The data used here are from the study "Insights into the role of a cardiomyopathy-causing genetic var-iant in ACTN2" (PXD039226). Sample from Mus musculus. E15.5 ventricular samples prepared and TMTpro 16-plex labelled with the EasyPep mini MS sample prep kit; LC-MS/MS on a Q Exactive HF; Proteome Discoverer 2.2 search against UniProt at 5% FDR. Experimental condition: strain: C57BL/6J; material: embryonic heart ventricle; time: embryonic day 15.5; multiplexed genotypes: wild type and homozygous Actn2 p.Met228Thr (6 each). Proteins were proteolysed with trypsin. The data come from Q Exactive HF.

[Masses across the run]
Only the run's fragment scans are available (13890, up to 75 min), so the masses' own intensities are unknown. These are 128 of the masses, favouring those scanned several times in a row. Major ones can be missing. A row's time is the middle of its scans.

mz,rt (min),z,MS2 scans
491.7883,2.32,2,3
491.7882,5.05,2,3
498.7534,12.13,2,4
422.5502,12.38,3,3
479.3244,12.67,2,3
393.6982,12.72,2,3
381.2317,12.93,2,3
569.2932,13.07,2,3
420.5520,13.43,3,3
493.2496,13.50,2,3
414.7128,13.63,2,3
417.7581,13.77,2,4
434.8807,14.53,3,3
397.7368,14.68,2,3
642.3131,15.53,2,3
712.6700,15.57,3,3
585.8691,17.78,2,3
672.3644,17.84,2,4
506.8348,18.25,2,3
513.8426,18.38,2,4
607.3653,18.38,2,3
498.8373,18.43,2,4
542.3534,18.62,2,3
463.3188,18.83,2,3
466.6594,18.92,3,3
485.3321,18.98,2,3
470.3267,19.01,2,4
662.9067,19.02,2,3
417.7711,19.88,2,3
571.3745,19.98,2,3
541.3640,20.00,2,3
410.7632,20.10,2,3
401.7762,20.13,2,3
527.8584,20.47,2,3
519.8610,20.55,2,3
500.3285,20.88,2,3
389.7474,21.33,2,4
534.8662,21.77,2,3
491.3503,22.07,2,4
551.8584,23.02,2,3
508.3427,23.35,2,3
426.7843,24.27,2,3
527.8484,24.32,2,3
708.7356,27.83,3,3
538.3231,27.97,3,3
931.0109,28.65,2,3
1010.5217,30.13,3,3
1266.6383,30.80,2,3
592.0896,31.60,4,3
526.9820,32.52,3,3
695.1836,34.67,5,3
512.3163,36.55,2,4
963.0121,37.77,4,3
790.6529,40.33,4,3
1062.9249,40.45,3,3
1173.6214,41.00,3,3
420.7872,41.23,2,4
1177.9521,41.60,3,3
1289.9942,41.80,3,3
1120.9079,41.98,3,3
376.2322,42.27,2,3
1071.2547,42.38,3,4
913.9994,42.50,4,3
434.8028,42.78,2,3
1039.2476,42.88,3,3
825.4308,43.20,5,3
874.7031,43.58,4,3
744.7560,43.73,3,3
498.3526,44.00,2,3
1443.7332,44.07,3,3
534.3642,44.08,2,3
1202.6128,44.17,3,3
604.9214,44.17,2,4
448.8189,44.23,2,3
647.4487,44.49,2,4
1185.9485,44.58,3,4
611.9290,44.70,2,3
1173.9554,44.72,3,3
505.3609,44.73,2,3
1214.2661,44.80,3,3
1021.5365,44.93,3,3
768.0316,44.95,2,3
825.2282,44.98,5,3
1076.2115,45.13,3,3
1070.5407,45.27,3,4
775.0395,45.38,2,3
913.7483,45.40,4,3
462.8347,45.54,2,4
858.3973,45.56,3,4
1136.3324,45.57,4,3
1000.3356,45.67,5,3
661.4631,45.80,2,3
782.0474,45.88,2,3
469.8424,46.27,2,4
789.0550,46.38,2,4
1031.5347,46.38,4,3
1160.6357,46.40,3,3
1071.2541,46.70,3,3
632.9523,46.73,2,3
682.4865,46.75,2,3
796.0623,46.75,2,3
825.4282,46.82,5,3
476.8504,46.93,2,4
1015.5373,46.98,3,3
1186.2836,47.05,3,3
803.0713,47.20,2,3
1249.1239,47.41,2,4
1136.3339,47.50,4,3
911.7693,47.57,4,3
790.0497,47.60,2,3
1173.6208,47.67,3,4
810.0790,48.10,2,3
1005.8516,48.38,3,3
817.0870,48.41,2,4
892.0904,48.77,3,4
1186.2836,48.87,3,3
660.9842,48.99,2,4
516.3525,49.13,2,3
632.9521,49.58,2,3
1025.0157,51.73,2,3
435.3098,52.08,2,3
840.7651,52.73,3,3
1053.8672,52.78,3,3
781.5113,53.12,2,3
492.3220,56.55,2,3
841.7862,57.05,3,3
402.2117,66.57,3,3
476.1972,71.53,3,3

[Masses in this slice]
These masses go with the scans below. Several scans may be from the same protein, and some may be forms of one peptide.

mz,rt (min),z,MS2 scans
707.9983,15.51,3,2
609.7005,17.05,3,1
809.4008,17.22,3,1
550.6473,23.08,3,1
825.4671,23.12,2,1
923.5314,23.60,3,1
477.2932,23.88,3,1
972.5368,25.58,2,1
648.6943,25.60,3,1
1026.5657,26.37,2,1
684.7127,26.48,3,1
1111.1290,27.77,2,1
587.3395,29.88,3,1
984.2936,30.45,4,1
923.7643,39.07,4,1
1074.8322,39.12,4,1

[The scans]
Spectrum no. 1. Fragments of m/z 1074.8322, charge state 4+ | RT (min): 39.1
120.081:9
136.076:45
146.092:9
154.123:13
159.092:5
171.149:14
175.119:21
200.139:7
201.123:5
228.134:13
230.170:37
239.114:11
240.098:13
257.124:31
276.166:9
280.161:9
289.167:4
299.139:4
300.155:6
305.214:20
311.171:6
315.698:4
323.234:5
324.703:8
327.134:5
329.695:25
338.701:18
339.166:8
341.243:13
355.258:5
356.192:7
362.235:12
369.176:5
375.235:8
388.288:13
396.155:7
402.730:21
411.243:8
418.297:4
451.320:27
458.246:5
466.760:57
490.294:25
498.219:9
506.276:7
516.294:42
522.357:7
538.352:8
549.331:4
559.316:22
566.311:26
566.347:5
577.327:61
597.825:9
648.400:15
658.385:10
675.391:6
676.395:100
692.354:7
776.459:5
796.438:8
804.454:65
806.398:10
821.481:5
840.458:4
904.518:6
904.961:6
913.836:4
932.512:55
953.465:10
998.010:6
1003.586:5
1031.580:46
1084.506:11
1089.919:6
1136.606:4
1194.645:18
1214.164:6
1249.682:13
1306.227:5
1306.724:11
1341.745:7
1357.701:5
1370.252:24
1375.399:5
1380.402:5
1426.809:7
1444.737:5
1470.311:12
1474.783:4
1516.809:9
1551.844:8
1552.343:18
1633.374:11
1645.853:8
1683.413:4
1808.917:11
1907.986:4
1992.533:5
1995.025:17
Suggested sequence: (tmtpro)-GQSVQQVYYSIGALAK(tmtpro)SVYEK(tmtpro)MFNWMVTR (almost certain)
Peak annotations: {"immonium F": 120.081, "immonium Y": 136.076, "immonium W": 159.092, "y1": 175.119, "int VQ-CO": 200.139, "int SI": 201.123, "int VQ": 228.134, "int QQ": 257.124, "y2": 276.166, "int YY-CO": 299.139, "cleaved tag": 305.214, "int YY": 327.134, "int VQQ": 356.192, "b1": 362.235, "y3": 375.235, "b2": 490.294, "y4": 506.276, "a3": 549.331, "b3-H2O": 559.316, "b3": 577.327, "a4": 648.400, "b4-H2O": 658.385, "b4": 676.395, "y5": 692.354, "a5": 776.459, "b5": 804.454, "y6": 806.398, "int EK(tmtpro)MF": 840.458, "a6": 904.518, "y11²⁺": 904.961, "y18³⁺": 913.836, "b6": 932.512, "y7": 953.465, "y13²⁺": 998.010, "a7": 1003.586, "b7": 1031.580, "y8": 1084.506, "b8": 1194.645, "y14²⁺": 1214.164, "y15²⁺": 1249.682, "y16²⁺": 1306.227, "y16²⁺ iso1": 1306.724, "y17²⁺": 1341.745, "b9": 1357.701, "y18²⁺": 1370.252, "b10": 1444.737, "y20²⁺": 1470.311, "y9": 1516.809, "y21²⁺": 1551.844, "y21²⁺ iso1": 1552.343, "y22²⁺": 1633.374, "y10": 1645.853, "y11": 1808.917, "y12": 1907.986, "y13": 1995.025}

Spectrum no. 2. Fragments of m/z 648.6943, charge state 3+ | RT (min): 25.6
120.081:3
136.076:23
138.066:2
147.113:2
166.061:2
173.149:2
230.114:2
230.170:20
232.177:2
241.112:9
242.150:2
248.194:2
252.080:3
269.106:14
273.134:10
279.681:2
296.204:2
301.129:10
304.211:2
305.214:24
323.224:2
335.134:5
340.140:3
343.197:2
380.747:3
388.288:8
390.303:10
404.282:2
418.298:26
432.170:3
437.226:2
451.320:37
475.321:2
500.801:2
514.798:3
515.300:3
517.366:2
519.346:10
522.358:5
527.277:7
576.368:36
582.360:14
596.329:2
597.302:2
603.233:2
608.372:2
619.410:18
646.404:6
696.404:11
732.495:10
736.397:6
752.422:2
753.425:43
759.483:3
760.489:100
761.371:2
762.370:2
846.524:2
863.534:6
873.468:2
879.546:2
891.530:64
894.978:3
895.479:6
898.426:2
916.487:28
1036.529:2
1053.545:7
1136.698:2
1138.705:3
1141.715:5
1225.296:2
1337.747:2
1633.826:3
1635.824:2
Suggested sequence: (tmtpro)-LTGAIMHYGNMK(tmtpro) (almost certain)
Peak annotations: {"immonium Y": 136.076, "int TGA": 230.114, "int MH-CO": 241.112, "int GAI": 242.150, "int MH": 269.106, "int HY-CO": 273.134, "int HY": 301.129, "cleaved tag": 305.214, "int YGN": 335.134, "int TGAI": 343.197, "a1": 390.303, "b1": 418.298, "int MHY": 432.170, "y1": 451.320, "b7²⁺": 514.798, "b7²⁺ iso1": 515.300, "b2": 519.346, "y6²⁺": 527.277, "b3": 576.368, "y2": 582.360, "b8²⁺": 596.329, "y3": 696.404, "a5": 732.495, "y4-NH3": 736.397, "y4": 753.425, "b5": 760.489, "a6": 863.534, "b6": 891.530, "y5": 916.487, "y6-NH3": 1036.529, "y6": 1053.545}

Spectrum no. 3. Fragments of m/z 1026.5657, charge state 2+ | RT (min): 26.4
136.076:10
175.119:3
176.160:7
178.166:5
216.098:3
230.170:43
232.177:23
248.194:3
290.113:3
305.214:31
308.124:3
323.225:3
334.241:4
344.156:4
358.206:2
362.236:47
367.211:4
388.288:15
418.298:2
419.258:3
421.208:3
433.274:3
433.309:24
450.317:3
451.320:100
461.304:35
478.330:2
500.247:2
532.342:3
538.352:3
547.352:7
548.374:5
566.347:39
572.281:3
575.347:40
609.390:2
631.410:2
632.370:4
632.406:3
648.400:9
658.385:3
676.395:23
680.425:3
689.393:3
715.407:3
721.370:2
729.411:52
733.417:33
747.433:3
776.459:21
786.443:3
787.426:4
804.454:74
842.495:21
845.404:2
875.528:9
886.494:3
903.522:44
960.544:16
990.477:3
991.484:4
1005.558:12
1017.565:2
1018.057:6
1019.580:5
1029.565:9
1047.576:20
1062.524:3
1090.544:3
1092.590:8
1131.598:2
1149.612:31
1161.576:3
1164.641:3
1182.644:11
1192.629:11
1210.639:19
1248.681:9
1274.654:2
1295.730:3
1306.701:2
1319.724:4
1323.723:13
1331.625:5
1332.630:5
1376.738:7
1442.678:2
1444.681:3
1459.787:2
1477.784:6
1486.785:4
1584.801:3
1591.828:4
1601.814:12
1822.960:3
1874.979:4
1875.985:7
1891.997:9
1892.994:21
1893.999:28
Suggested sequence: (tmtpro)-GVNTGAVGSYIYDK(tmtpro) (almost certain)
Peak annotations: {"immonium Y": 136.076, "int NT": 216.098, "int GSY-H2O": 290.113, "cleaved tag": 305.214, "int GSY": 308.124, "a1": 334.241, "int NTGA": 344.156, "b1": 362.236, "int GSYI": 421.208, "a2": 433.309, "y1": 451.320, "b2": 461.304, "a3": 547.352, "y2": 566.347, "b3": 575.347, "a4": 648.400, "b4-H2O": 658.385, "b4": 676.395, "b5-H2O": 715.407, "y3": 729.411, "b5": 733.417, "a6": 776.459, "b6-H2O": 786.443, "b6-NH3": 787.426, "b6": 804.454, "y4": 842.495, "a7": 875.528, "b7-NH3": 886.494, "b7": 903.522, "b8": 960.544, "y5": 1005.558, "p-H2O²⁺": 1017.565, "p-NH3²⁺": 1018.057, "a9": 1019.580, "b9-H2O": 1029.565, "b9": 1047.576, "y6": 1092.590, "y7-H2O": 1131.598, "y7": 1149.612, "a10": 1182.644, "b10-H2O": 1192.629, "b10": 1210.639, "y8": 1248.681, "a11": 1295.730, "b11-NH3": 1306.701, "y9": 1319.724, "b11": 1323.723, "y10": 1376.738, "y11-H2O": 1459.787, "y11": 1477.784, "b12": 1486.785, "b13-NH3": 1584.801, "y12": 1591.828, "b13": 1601.814}

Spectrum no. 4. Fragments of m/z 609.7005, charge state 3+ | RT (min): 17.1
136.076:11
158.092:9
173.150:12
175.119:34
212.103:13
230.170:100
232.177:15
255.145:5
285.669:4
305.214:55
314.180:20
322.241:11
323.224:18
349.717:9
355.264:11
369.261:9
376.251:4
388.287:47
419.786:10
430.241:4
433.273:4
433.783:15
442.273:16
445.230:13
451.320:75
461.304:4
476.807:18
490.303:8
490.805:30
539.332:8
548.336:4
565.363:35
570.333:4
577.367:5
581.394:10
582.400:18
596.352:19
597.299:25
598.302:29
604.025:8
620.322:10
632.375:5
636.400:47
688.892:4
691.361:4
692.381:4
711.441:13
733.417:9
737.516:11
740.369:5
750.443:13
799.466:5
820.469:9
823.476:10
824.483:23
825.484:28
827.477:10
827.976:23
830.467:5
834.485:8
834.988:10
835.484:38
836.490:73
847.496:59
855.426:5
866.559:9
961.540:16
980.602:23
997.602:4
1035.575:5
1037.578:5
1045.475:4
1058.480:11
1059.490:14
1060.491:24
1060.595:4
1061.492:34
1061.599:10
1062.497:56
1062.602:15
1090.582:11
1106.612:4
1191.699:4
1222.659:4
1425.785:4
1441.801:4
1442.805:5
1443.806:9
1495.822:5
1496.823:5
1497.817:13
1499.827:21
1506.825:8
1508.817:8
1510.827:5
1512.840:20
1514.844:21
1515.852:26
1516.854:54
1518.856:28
Suggested sequence: (tmtpro)-K(tmtpro)ENPNANK(tmtpro) (almost certain)
Peak annotations: {"cleaved tag": 305.214, "b1²⁺": 369.261, "b2²⁺": 433.783, "y1": 451.320, "b3²⁺": 490.805, "b4²⁺": 539.332, "y2-NH3": 548.336, "y2": 565.363, "b5²⁺": 596.352, "p-NH3³⁺": 604.025, "y3": 636.400, "b7²⁺": 688.892, "y4-NH3": 733.417, "b1": 737.516, "y4": 750.443, "y5-NH3": 830.467, "y5": 847.496, "b2": 866.559, "y6": 961.540, "b3": 980.602, "y7": 1090.582, "b5": 1191.699}

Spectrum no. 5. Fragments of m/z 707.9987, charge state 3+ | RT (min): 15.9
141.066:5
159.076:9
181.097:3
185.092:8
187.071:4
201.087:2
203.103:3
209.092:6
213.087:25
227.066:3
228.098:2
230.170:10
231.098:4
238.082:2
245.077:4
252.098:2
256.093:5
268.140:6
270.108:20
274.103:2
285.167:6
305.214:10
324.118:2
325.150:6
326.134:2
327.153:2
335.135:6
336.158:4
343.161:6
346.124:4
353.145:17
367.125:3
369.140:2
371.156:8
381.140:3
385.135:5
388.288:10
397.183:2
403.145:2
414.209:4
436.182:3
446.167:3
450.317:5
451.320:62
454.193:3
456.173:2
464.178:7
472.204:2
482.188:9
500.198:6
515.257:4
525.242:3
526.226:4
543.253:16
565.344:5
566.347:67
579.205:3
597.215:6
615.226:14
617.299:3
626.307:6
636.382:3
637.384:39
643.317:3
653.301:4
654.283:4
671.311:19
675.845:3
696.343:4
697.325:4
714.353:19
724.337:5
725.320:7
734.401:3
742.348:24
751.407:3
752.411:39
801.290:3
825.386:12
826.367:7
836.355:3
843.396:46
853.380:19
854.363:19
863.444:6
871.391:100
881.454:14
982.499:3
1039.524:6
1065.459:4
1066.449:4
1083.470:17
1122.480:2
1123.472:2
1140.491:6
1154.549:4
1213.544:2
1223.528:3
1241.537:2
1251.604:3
Suggested sequence: QREEQAEPDGTEDADK(tmtpro) (almost certain)
Peak annotations: {"int GT-H2O": 141.066, "int GT": 159.076, "int PD-CO": 185.092, "int DA": 187.071, "int AE": 201.087, "int TE-CO": 203.103, "int PD": 213.087, "int ED-H2O": 227.066, "int TE": 231.098, "int ED": 245.077, "int DGT-H2O": 256.093, "b2-NH3": 268.140, "int PDG": 270.108, "int DGT": 274.103, "b2": 285.167, "cleaved tag": 305.214, "b5-H2O²⁺": 327.153, "b5²⁺": 336.158, "int TED": 346.124, "int PDGT": 371.156, "b3-NH3": 397.183, "int DGTE": 403.145, "b3": 414.209, "y1": 451.320, "int PDGTE": 500.198, "a4": 515.257, "b4-H2O": 525.242, "b4-NH3": 526.226, "b4": 543.253, "y2": 566.347, "int PDGTED": 615.226, "y9-H2O²⁺": 617.299, "y9²⁺": 626.307, "y3": 637.384, "a5": 643.317, "b5-H2O": 653.301, "b5-NH3": 654.283, "b5": 671.311, "a6": 714.353, "b6-H2O": 724.337, "b6-NH3": 725.320, "y4-H2O": 734.401, "b6": 742.348, "y4": 752.411, "a7": 843.396, "b7-H2O": 853.380, "b7-NH3": 854.363, "y5-H2O": 863.444, "b7": 871.391, "y5": 881.454, "y6": 982.499, "y7": 1039.524, "b9-H2O": 1065.459, "b9-NH3": 1066.449, "b9": 1083.470, "b10-H2O": 1122.480, "b10-NH3": 1123.472, "b10": 1140.491, "y8": 1154.549, "a11": 1213.544, "b11-H2O": 1223.528, "b11": 1241.537, "y9": 1251.604}

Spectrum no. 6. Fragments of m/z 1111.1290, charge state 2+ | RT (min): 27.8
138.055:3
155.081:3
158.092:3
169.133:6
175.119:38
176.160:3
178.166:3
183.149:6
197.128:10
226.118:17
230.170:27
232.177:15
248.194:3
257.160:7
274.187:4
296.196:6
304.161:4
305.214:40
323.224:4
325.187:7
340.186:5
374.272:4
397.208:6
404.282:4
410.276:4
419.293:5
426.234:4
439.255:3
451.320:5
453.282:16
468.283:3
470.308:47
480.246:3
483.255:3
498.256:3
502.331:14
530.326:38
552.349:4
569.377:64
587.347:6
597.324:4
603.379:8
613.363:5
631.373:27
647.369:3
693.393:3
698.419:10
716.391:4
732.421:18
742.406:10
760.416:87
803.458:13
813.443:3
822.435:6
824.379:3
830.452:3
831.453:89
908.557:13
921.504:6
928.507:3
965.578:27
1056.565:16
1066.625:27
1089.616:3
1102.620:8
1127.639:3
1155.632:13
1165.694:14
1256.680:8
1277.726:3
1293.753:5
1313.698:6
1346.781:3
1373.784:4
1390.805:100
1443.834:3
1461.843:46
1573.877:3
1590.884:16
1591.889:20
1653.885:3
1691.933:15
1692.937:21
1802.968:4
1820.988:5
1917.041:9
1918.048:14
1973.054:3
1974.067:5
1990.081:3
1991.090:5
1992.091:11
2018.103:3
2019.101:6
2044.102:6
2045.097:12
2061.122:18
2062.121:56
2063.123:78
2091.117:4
Suggested sequence: (tmtpro)-PQTEAPQVTGPIEVPVVR (almost certain)
Peak annotations: {"int GP": 155.081, "y1-NH3": 158.092, "int VP-CO": 169.133, "y1": 175.119, "int VP": 197.128, "int PQ": 226.118, "y2-NH3": 257.160, "y2": 274.187, "int VPV": 296.196, "cleaved tag": 305.214, "int PQV": 325.187, "int PIE": 340.186, "a1": 374.272, "int GPIE": 397.208, "int PQVT": 426.234, "int PIEV": 439.255, "y4-NH3": 453.282, "y4": 470.308, "int PQVTG": 483.255, "a2": 502.331, "b2": 530.326, "y5-NH3": 552.349, "y5": 569.377, "a3": 603.379, "b3-H2O": 613.363, "b3": 631.373, "y6": 698.419, "a4": 732.421, "b4-H2O": 742.406, "b4": 760.416, "a5": 803.458, "b5-H2O": 813.443, "b5": 831.453, "y8": 908.557, "b6": 928.507, "y9": 965.578, "b7": 1056.565, "y10": 1066.625, "p-NH3²⁺": 1102.620, "a8": 1127.639, "b8": 1155.632, "y11": 1165.694, "b9": 1256.680, "y12": 1293.753, "b10": 1313.698, "y13-NH3": 1373.784, "y13": 1390.805, "y14-H2O": 1443.834, "y14": 1461.843, "y15": 1590.884, "y15 iso1": 1591.889, "y16": 1691.933, "y16 iso1": 1692.937, "y17-NH3": 1802.968}

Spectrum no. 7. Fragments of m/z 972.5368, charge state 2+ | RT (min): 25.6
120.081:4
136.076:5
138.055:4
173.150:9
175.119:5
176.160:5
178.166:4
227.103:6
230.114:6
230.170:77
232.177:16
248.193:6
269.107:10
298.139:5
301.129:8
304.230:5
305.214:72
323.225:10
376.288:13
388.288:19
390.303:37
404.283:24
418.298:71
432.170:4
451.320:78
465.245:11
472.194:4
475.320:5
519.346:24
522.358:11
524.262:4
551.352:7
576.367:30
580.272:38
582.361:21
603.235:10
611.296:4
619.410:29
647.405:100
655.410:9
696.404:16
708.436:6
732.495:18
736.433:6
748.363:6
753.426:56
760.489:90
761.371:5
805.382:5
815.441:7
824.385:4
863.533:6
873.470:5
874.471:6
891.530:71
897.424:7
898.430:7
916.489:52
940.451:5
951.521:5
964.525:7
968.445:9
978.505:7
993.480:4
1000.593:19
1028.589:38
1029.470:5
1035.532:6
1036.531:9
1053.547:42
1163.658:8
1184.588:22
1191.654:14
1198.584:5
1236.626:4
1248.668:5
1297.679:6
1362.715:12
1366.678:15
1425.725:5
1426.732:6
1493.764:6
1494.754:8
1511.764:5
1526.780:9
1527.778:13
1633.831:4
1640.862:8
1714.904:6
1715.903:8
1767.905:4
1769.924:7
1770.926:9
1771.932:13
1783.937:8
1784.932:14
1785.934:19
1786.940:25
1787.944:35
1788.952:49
The same neutral mass as scan 2, in a different charge state and at about the same time. Recurring here: that scan's b5, b6, y1, y2, y3, y4, y5 and y6.
Suggested sequence: (tmtpro)-LTGAIMHYGNMK(tmtpro) (almost certain)
Peak annotations: {"immonium Y": 136.076, "int TGA": 230.114, "int MH": 269.107, "int HY": 301.129, "cleaved tag": 305.214, "a1": 390.303, "b1": 418.298, "int MHY": 432.170, "y1": 451.320, "int HYGN": 472.194, "b2": 519.346, "b3": 576.367, "y2": 582.361, "a4": 619.410, "b4": 647.405, "y3": 696.404, "a5": 732.495, "y4": 753.426, "b5": 760.489, "a6": 863.533, "b6": 891.530, "y5": 916.489, "a7": 1000.593, "b7": 1028.589, "y6": 1053.547, "a8": 1163.658, "y7": 1184.588, "b8": 1191.654, "b9": 1248.668, "y8": 1297.679, "b10": 1362.715, "y10": 1425.725, "y10 iso1": 1426.732, "b11": 1493.764, "y11": 1526.780, "y11 iso1": 1527.778}

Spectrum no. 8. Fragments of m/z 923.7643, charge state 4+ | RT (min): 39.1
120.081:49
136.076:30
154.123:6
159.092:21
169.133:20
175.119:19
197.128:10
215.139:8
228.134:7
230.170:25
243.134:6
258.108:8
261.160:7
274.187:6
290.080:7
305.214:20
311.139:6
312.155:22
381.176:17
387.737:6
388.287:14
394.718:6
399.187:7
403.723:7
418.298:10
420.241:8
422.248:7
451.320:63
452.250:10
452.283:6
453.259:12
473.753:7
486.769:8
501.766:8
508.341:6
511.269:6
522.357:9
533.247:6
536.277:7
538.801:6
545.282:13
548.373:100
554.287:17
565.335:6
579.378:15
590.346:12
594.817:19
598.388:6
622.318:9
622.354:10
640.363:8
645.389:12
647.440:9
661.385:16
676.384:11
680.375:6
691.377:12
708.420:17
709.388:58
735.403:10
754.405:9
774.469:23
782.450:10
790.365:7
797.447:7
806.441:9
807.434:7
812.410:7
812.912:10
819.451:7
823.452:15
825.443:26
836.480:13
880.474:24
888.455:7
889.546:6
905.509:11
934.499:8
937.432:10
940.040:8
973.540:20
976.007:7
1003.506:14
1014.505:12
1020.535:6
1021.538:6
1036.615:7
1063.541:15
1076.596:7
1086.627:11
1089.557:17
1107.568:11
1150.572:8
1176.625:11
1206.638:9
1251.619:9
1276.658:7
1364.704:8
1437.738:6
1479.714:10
Suggested sequence: (tmtpro)-M(ox)LGSPVDSVLFYAITTLHNLLLHQEGAK(tmtpro) (almost certain)
Peak annotations: {"immonium F": 120.081, "immonium Y": 136.076, "int EGA": 258.108, "cleaved tag": 305.214, "int PVD": 312.155, "int SPVD": 399.187, "y1": 451.320, "b1": 452.250, "y2": 522.357, "b2": 565.335, "y3": 579.378, "b3": 622.354, "b4-CH4SO": 645.389, "b4-H2O": 691.377, "y4": 708.420, "b4": 709.388, "y11²⁺": 782.450, "b5": 806.441, "y5-NH3": 819.451, "y5": 836.480, "b6": 905.509, "y14²⁺": 940.040, "y6": 973.540, "b7": 1020.535, "b7 iso1": 1021.538, "y7": 1086.627, "b8-H2O": 1089.557, "b8": 1107.568, "b9": 1206.638}
Likely co-fragmented peptide: (tmtpro)-ATYATSDFTLLELNNAANPAFNLFWAGWDR [z=4] - y1 175.119, y4 533.247, b3 640.363, y6 790.365, y7 937.432, b7 1014.505, y12 1479.714

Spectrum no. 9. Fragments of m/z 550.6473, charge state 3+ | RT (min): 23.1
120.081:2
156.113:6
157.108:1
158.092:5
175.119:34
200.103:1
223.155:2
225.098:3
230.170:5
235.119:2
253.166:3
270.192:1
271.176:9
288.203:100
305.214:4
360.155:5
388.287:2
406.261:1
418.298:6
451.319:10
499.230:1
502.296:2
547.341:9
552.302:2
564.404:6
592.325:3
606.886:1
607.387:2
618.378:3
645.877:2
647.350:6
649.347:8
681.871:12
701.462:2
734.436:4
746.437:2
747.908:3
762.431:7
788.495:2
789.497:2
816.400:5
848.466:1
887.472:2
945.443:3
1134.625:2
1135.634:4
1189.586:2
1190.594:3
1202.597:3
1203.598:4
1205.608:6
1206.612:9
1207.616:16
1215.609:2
Suggested sequence: (tmtpro)-LEAQTRPFDIR (almost certain)
Peak annotations: {"immonium F": 120.081, "y1-H2O": 157.108, "y1-NH3": 158.092, "y1": 175.119, "int AQ": 200.103, "y2-H2O": 270.192, "y2-NH3": 271.176, "y2": 288.203, "cleaved tag": 305.214, "int PFD": 360.155, "b1": 418.298, "b6²⁺": 502.296, "b2": 547.341, "y9²⁺": 552.302, "b3": 618.378, "y5": 647.350, "b9²⁺": 681.871, "b4": 746.437, "y7-NH3": 887.472, "y10-NH3": 1215.609}

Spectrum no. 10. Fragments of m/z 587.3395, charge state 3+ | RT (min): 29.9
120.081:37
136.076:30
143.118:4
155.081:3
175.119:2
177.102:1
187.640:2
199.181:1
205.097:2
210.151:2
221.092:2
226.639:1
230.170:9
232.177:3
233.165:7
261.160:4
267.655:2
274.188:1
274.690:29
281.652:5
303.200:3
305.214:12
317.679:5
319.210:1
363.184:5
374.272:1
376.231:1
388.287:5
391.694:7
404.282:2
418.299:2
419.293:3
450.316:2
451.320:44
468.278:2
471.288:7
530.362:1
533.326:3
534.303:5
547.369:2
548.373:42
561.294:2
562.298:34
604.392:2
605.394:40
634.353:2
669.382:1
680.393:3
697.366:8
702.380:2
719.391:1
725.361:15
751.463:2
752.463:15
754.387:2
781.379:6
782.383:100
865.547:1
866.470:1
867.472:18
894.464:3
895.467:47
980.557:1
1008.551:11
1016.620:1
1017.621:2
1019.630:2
Suggested sequence: (tmtpro)-PC(cam)YGILFGPK(tmtpro) (almost certain)
Peak annotations: {"immonium F": 120.081, "immonium Y": 136.076, "int GP": 155.081, "int FG-CO": 177.102, "int FG": 205.097, "int YG": 221.092, "int LF-CO": 233.165, "int LF": 261.160, "y2²⁺": 274.690, "y3²⁺": 303.200, "cleaved tag": 305.214, "a1": 374.272, "y1": 451.320, "y2-H2O": 530.362, "a2": 534.303, "y2": 548.373, "b2": 562.298, "y3": 605.394, "a3": 697.366, "b3": 725.361, "y4": 752.463, "a4": 754.387, "b4": 782.383, "y5": 865.547, "a5": 867.472, "b5": 895.467, "a6": 980.557, "b6": 1008.551}

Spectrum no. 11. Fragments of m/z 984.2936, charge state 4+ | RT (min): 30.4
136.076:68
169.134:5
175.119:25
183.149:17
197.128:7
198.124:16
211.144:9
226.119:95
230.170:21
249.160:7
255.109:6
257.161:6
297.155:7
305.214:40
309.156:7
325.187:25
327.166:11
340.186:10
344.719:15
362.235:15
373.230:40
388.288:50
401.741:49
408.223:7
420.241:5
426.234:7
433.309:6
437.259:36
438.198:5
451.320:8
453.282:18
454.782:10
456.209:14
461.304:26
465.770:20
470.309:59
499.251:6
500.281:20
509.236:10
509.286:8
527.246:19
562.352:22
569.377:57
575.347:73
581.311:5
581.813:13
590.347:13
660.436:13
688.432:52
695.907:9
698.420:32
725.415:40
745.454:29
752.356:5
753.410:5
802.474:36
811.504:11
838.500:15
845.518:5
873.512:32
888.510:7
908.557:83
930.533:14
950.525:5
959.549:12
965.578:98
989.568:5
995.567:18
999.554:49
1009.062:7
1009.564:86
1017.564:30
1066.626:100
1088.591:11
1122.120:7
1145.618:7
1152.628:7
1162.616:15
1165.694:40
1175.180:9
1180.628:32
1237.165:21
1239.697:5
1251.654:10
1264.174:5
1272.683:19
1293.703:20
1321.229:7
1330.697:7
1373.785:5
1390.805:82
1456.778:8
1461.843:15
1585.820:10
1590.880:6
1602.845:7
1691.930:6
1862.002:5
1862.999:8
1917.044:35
Relative to scan 6, this peptide measures about 1712.90 Da heavier. Shared peaks include that scan's y8, y9, y10, y11, y13, y14, y15 and y16.
Suggested sequence: (tmtpro)-GVNIGGAGSYIYEK(tmtpro)PQTEAPQVTGPIEVPVVR (almost certain)
Peak annotations: {"immonium Y": 136.076, "int VP-CO": 169.134, "y1": 175.119, "int PI-CO": 183.149, "int VP": 197.128, "int PQ-CO": 198.124, "int PI": 211.144, "int PQ": 226.119, "y2-NH3": 257.161, "int APQ": 297.155, "cleaved tag": 305.214, "int PQT-H2O": 309.156, "int PQV": 325.187, "int PQT": 327.166, "int PIE": 340.186, "b1": 362.235, "int PQVT": 426.234, "a2": 433.309, "y4-NH3": 453.282, "y8²⁺": 454.782, "int PQTE": 456.209, "b2": 461.304, "y4": 470.309, "int SYIY": 527.246, "int EK(tmtpro)": 562.352, "y5": 569.377, "b3": 575.347, "a4": 660.436, "b4": 688.432, "y13²⁺": 695.907, "y6": 698.420, "int YEK(tmtpro)": 725.415, "b5": 745.454, "b6": 802.474, "y7": 811.504, "int IYEK(tmtpro)": 838.500, "a7": 845.518, "b7": 873.512, "y8": 908.557, "b8": 930.533, "y9": 965.578, "a9": 989.568, "b9-H2O": 999.554, "b14²⁺": 1009.564, "b9": 1017.564, "y10": 1066.626, "b16²⁺": 1122.120, "a10": 1152.628, "b10-H2O": 1162.616, "y11": 1165.694, "y19²⁺": 1175.180, "b10": 1180.628, "b18²⁺": 1237.165, "y20²⁺": 1239.697, "b19-NH3²⁺": 1264.174, "b19²⁺": 1272.683, "b11": 1293.703, "y13-NH3": 1373.785, "y13": 1390.805, "b12": 1456.778, "y14": 1461.843, "b13": 1585.820, "y15": 1590.880, "y16": 1691.930, "y18": 1917.044}

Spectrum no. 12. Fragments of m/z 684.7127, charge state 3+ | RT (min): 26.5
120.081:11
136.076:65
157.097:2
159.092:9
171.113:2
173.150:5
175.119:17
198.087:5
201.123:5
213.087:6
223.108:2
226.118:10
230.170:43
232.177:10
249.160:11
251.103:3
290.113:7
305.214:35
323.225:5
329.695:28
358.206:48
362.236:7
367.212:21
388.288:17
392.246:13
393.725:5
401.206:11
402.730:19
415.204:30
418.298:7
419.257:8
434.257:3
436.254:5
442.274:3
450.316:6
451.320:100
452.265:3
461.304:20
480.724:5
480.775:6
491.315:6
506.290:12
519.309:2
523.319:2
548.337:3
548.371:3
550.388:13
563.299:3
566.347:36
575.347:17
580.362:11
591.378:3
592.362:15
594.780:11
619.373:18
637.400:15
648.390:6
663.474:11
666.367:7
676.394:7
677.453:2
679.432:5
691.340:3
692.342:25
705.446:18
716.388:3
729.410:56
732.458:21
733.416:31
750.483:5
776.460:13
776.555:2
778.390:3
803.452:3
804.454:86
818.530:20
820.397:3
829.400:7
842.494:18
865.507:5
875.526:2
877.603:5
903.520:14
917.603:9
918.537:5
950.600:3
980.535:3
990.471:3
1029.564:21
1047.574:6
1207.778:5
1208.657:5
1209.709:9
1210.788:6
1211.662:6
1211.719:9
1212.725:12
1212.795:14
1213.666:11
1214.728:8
Same neutral mass as scan 3, at another charge and at about the same time. Shared peaks include that scan's b5, b6, b7, b9, y1, y2, y3 and y4.
Suggested sequence: (tmtpro)-GVNTGAVGSYIYDK(tmtpro) (almost certain)
Peak annotations: {"immonium Y": 136.076, "cleaved tag": 305.214, "b1": 362.236, "y1": 451.320, "b2": 461.304, "y2-H2O": 548.337, "y2": 566.347, "b3": 575.347, "b4": 676.394, "b5-NH3": 716.388, "y3": 729.410, "b5": 733.416, "a6": 776.460, "b6": 804.454, "y4": 842.494, "a7": 875.526, "b7": 903.520, "b9-H2O": 1029.564, "b9": 1047.574}
Likely co-fragmented peptide: (tmtpro)-GLSGIWK(tmtpro) [z=2] - b4 619.373, y2 637.400, b5 732.458, y3 750.483, b6 918.537

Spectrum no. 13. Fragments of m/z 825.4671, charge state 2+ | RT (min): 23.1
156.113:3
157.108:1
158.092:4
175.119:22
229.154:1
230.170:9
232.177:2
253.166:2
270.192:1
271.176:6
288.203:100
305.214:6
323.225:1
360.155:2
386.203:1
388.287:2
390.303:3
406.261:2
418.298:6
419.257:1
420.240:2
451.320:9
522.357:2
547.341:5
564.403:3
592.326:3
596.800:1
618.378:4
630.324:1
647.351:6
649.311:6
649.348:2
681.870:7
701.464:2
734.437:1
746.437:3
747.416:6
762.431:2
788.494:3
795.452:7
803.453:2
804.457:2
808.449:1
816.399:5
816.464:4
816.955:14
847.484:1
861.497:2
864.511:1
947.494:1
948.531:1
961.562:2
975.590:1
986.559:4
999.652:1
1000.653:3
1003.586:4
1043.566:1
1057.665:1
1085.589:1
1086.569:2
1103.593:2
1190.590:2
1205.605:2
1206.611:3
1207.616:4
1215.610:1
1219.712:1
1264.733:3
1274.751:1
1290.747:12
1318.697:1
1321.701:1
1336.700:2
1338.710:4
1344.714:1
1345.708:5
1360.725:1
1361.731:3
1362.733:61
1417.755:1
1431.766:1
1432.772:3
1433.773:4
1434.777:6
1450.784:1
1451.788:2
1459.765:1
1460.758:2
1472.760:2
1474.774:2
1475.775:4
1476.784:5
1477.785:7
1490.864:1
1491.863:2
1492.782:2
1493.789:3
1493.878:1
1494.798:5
The same neutral mass as scan 9, in a different charge state and at about the same time. Shared peaks include that scan's b1, b2, b3, b4, b9²⁺, y1, y2 and y5.
Suggested sequence: (tmtpro)-LEAQTRPFDIR (almost certain)
Peak annotations: {"y1-H2O": 157.108, "y1-NH3": 158.092, "y1": 175.119, "y2-H2O": 270.192, "y2-NH3": 271.176, "y2": 288.203, "cleaved tag": 305.214, "int PFD": 360.155, "y3-NH3": 386.203, "a1": 390.303, "b1": 418.298, "b2": 547.341, "b3": 618.378, "y5-NH3": 630.324, "y5": 647.351, "b9²⁺": 681.870, "b4": 746.437, "y6": 803.453, "p-H2O²⁺": 816.464, "p-NH3²⁺": 816.955, "b5": 847.484, "a6": 975.590, "b6-NH3": 986.559, "b6": 1003.586, "y9-H2O": 1085.589, "y9-NH3": 1086.569, "y9": 1103.593, "y10-NH3": 1215.610, "b9-H2O": 1344.714, "b9-NH3": 1345.708, "b9": 1362.733}

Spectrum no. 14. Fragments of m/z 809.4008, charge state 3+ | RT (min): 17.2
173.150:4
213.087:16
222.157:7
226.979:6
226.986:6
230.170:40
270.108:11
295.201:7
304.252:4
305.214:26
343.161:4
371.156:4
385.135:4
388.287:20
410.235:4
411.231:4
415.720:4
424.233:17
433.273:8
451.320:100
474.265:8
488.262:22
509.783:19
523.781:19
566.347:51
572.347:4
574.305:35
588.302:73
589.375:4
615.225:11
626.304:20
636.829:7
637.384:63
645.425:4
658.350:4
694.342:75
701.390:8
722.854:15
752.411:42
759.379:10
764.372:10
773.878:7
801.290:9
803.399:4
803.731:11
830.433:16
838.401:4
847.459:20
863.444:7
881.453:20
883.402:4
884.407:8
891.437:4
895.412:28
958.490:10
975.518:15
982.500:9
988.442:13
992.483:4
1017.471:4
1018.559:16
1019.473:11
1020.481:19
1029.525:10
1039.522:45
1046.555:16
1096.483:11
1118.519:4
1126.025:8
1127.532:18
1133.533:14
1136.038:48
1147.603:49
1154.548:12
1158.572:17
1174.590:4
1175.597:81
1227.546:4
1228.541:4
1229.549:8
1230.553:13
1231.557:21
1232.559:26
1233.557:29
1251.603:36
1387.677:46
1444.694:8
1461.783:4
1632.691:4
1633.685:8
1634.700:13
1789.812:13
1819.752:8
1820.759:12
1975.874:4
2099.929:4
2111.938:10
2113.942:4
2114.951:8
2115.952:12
Against scan 5, the neutral mass is about 304.21 Da heavier. The peaks in common include scan 5's y3, y4, y5, y6, y7, y8, y9 and y9²⁺. Shifted by that mass, divided by the ion's charge: that scan's b2 to 589.375, b4 to 847.459, b5 to 975.518, b5²⁺ to 488.262, b6 to 1046.555.
Suggested sequence: (tmtpro)-QREEQAEPDGTEDADK(tmtpro) (almost certain)
Peak annotations: {"int PD": 213.087, "int PDG": 270.108, "cleaved tag": 305.214, "int PDGT": 371.156, "b4-NH3²⁺": 415.720, "b4²⁺": 424.233, "b1": 433.273, "y1": 451.320, "b5²⁺": 488.262, "b6²⁺": 523.781, "y2": 566.347, "b2-NH3": 572.347, "b7²⁺": 588.302, "b2": 589.375, "int PDGTED": 615.225, "y9²⁺": 626.304, "b8²⁺": 636.829, "y3": 637.384, "b9²⁺": 694.342, "b3-NH3": 701.390, "b10²⁺": 722.854, "y4": 752.411, "b11-H2O²⁺": 764.372, "p-H2O³⁺": 803.399, "p-NH3³⁺": 803.731, "b4-NH3": 830.433, "b4": 847.459, "y5-H2O": 863.444, "y5": 881.453, "b13²⁺": 895.412, "b5-NH3": 958.490, "b5": 975.518, "y6": 982.500, "b15²⁺": 988.442, "a6": 1018.559, "b6-NH3": 1029.525, "y7": 1039.522, "b6": 1046.555, "a7": 1147.603, "y8": 1154.548, "b7-NH3": 1158.572, "b7": 1175.597, "y9": 1251.603, "b9": 1387.677, "b10": 1444.694, "b13": 1789.812, "b15": 1975.874}

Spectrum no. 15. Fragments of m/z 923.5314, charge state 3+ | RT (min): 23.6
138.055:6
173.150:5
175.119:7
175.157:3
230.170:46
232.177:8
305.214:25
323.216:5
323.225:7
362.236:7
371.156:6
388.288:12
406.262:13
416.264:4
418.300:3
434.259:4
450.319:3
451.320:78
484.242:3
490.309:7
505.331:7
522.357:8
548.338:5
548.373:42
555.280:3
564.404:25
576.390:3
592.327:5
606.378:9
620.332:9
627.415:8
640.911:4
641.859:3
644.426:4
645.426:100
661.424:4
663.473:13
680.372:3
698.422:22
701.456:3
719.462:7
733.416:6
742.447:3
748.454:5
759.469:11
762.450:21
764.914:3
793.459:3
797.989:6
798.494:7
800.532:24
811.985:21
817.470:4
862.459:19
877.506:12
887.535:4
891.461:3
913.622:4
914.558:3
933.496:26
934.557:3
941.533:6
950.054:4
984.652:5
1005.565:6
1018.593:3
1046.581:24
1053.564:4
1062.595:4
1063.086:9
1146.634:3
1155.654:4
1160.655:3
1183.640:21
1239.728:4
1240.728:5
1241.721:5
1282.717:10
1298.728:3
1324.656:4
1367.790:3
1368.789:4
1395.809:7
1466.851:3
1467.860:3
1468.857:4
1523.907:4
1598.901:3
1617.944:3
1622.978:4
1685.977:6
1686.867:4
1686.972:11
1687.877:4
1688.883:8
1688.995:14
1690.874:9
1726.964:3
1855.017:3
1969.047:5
Suggested sequence: (tmtpro)-TVTIK(tmtpro)EDQVMQQNPPK(tmtpro) (almost certain)
Peak annotations: {"cleaved tag": 305.214, "y3²⁺": 323.216, "b1": 406.262, "y1": 451.320, "b2": 505.331, "y2": 548.373, "b5²⁺": 576.390, "b3": 606.378, "y3-H2O": 627.415, "b6²⁺": 640.911, "y3": 645.426, "b7²⁺": 698.422, "b4-H2O": 701.456, "b4": 719.462, "y4-NH3": 742.447, "y4": 759.469, "b8²⁺": 762.450, "b9²⁺": 811.985, "b10²⁺": 877.506, "y5": 887.535, "b11²⁺": 941.533, "b12²⁺": 1005.565, "b13²⁺": 1062.595, "y7": 1146.634, "b8": 1523.907}

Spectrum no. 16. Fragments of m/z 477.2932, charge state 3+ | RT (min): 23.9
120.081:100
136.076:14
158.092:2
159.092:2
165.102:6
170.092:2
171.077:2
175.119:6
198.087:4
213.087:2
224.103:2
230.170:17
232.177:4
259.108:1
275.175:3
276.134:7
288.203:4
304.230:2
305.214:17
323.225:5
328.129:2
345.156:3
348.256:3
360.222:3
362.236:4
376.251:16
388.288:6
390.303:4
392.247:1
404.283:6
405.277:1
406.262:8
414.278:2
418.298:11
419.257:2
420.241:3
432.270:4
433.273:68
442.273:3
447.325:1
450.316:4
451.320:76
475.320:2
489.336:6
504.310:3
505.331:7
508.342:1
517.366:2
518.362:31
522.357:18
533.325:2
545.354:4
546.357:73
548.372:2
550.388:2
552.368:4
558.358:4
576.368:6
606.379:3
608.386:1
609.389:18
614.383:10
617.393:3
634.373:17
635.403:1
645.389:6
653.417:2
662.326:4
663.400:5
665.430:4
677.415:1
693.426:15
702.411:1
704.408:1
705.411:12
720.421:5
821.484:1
Suggested sequence: (tmtpro)-AGIFQSAK(tmtpro) (almost certain)
Peak annotations: {"immonium F": 120.081, "int FQ": 276.134, "cleaved tag": 305.214, "a1": 348.256, "y4-H2O²⁺": 360.222, "b1": 376.251, "a2": 405.277, "b2": 433.273, "y1": 451.320, "y2-NH3": 505.331, "a3": 518.362, "y2": 522.357, "b3": 546.357, "y3": 609.389, "a4": 665.430, "b4": 693.426, "y4-NH3": 720.421, "b5": 821.484}

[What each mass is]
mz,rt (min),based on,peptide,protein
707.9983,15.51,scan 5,QREEQAEPDGTEDADK(tmtpro),Myh6
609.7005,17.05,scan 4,(tmtpro)-K(tmtpro)ENPNANK(tmtpro),Myh6
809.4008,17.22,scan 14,(tmtpro)-QREEQAEPDGTEDADK(tmtpro),Myh6
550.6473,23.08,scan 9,(tmtpro)-LEAQTRPFDIR,Myh6
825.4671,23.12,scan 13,(tmtpro)-LEAQTRPFDIR,Myh6
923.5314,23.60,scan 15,(tmtpro)-TVTIK(tmtpro)EDQVMQQNPPK(tmtpro),Myh6
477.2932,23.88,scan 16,(tmtpro)-AGIFQSAK(tmtpro),Cox6c
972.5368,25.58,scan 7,(tmtpro)-LTGAIMHYGNMK(tmtpro),Myh6
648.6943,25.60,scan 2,(tmtpro)-LTGAIMHYGNMK(tmtpro),Myh6
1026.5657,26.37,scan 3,(tmtpro)-GVNTGAVGSYIYDK(tmtpro),Crip2
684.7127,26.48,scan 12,(tmtpro)-GVNTGAVGSYIYDK(tmtpro),Crip2
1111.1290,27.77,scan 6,(tmtpro)-PQTEAPQVTGPIEVPVVR,Crip2
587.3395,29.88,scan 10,(tmtpro)-PC(cam)YGILFGPK(tmtpro),Crip2
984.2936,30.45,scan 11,(tmtpro)-GVNIGGAGSYIYEK(tmtpro)PQTEAPQVTGPIEVPVVR,Crip2
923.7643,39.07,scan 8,(tmtpro)-M(ox)LGSPVDSVLFYAITTLHNLLLHQEGAK(tmtpro),Ctnnb1
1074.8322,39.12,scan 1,(tmtpro)-GQSVQQVYYSIGALAK(tmtpro)SVYEK(tmtpro)MFNWMVTR,Myh6

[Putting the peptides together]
- Scans 1, 2, 4, 5, 7, 9, 13, 14 and 15: 6 peptides of Myosin-6 (Myh6, Q02566). These scans cover residues 24-34, 68-83, 207-214, 353-364, 369-384 and 415-443 of its 1938 residues.
- Scans 3, 6, 10, 11 and 12: 4 peptides of Cysteine-rich protein 2 (Crip2, Q9DCT8). These scans cover residues 66-97 and 177-200 of its 208 residues.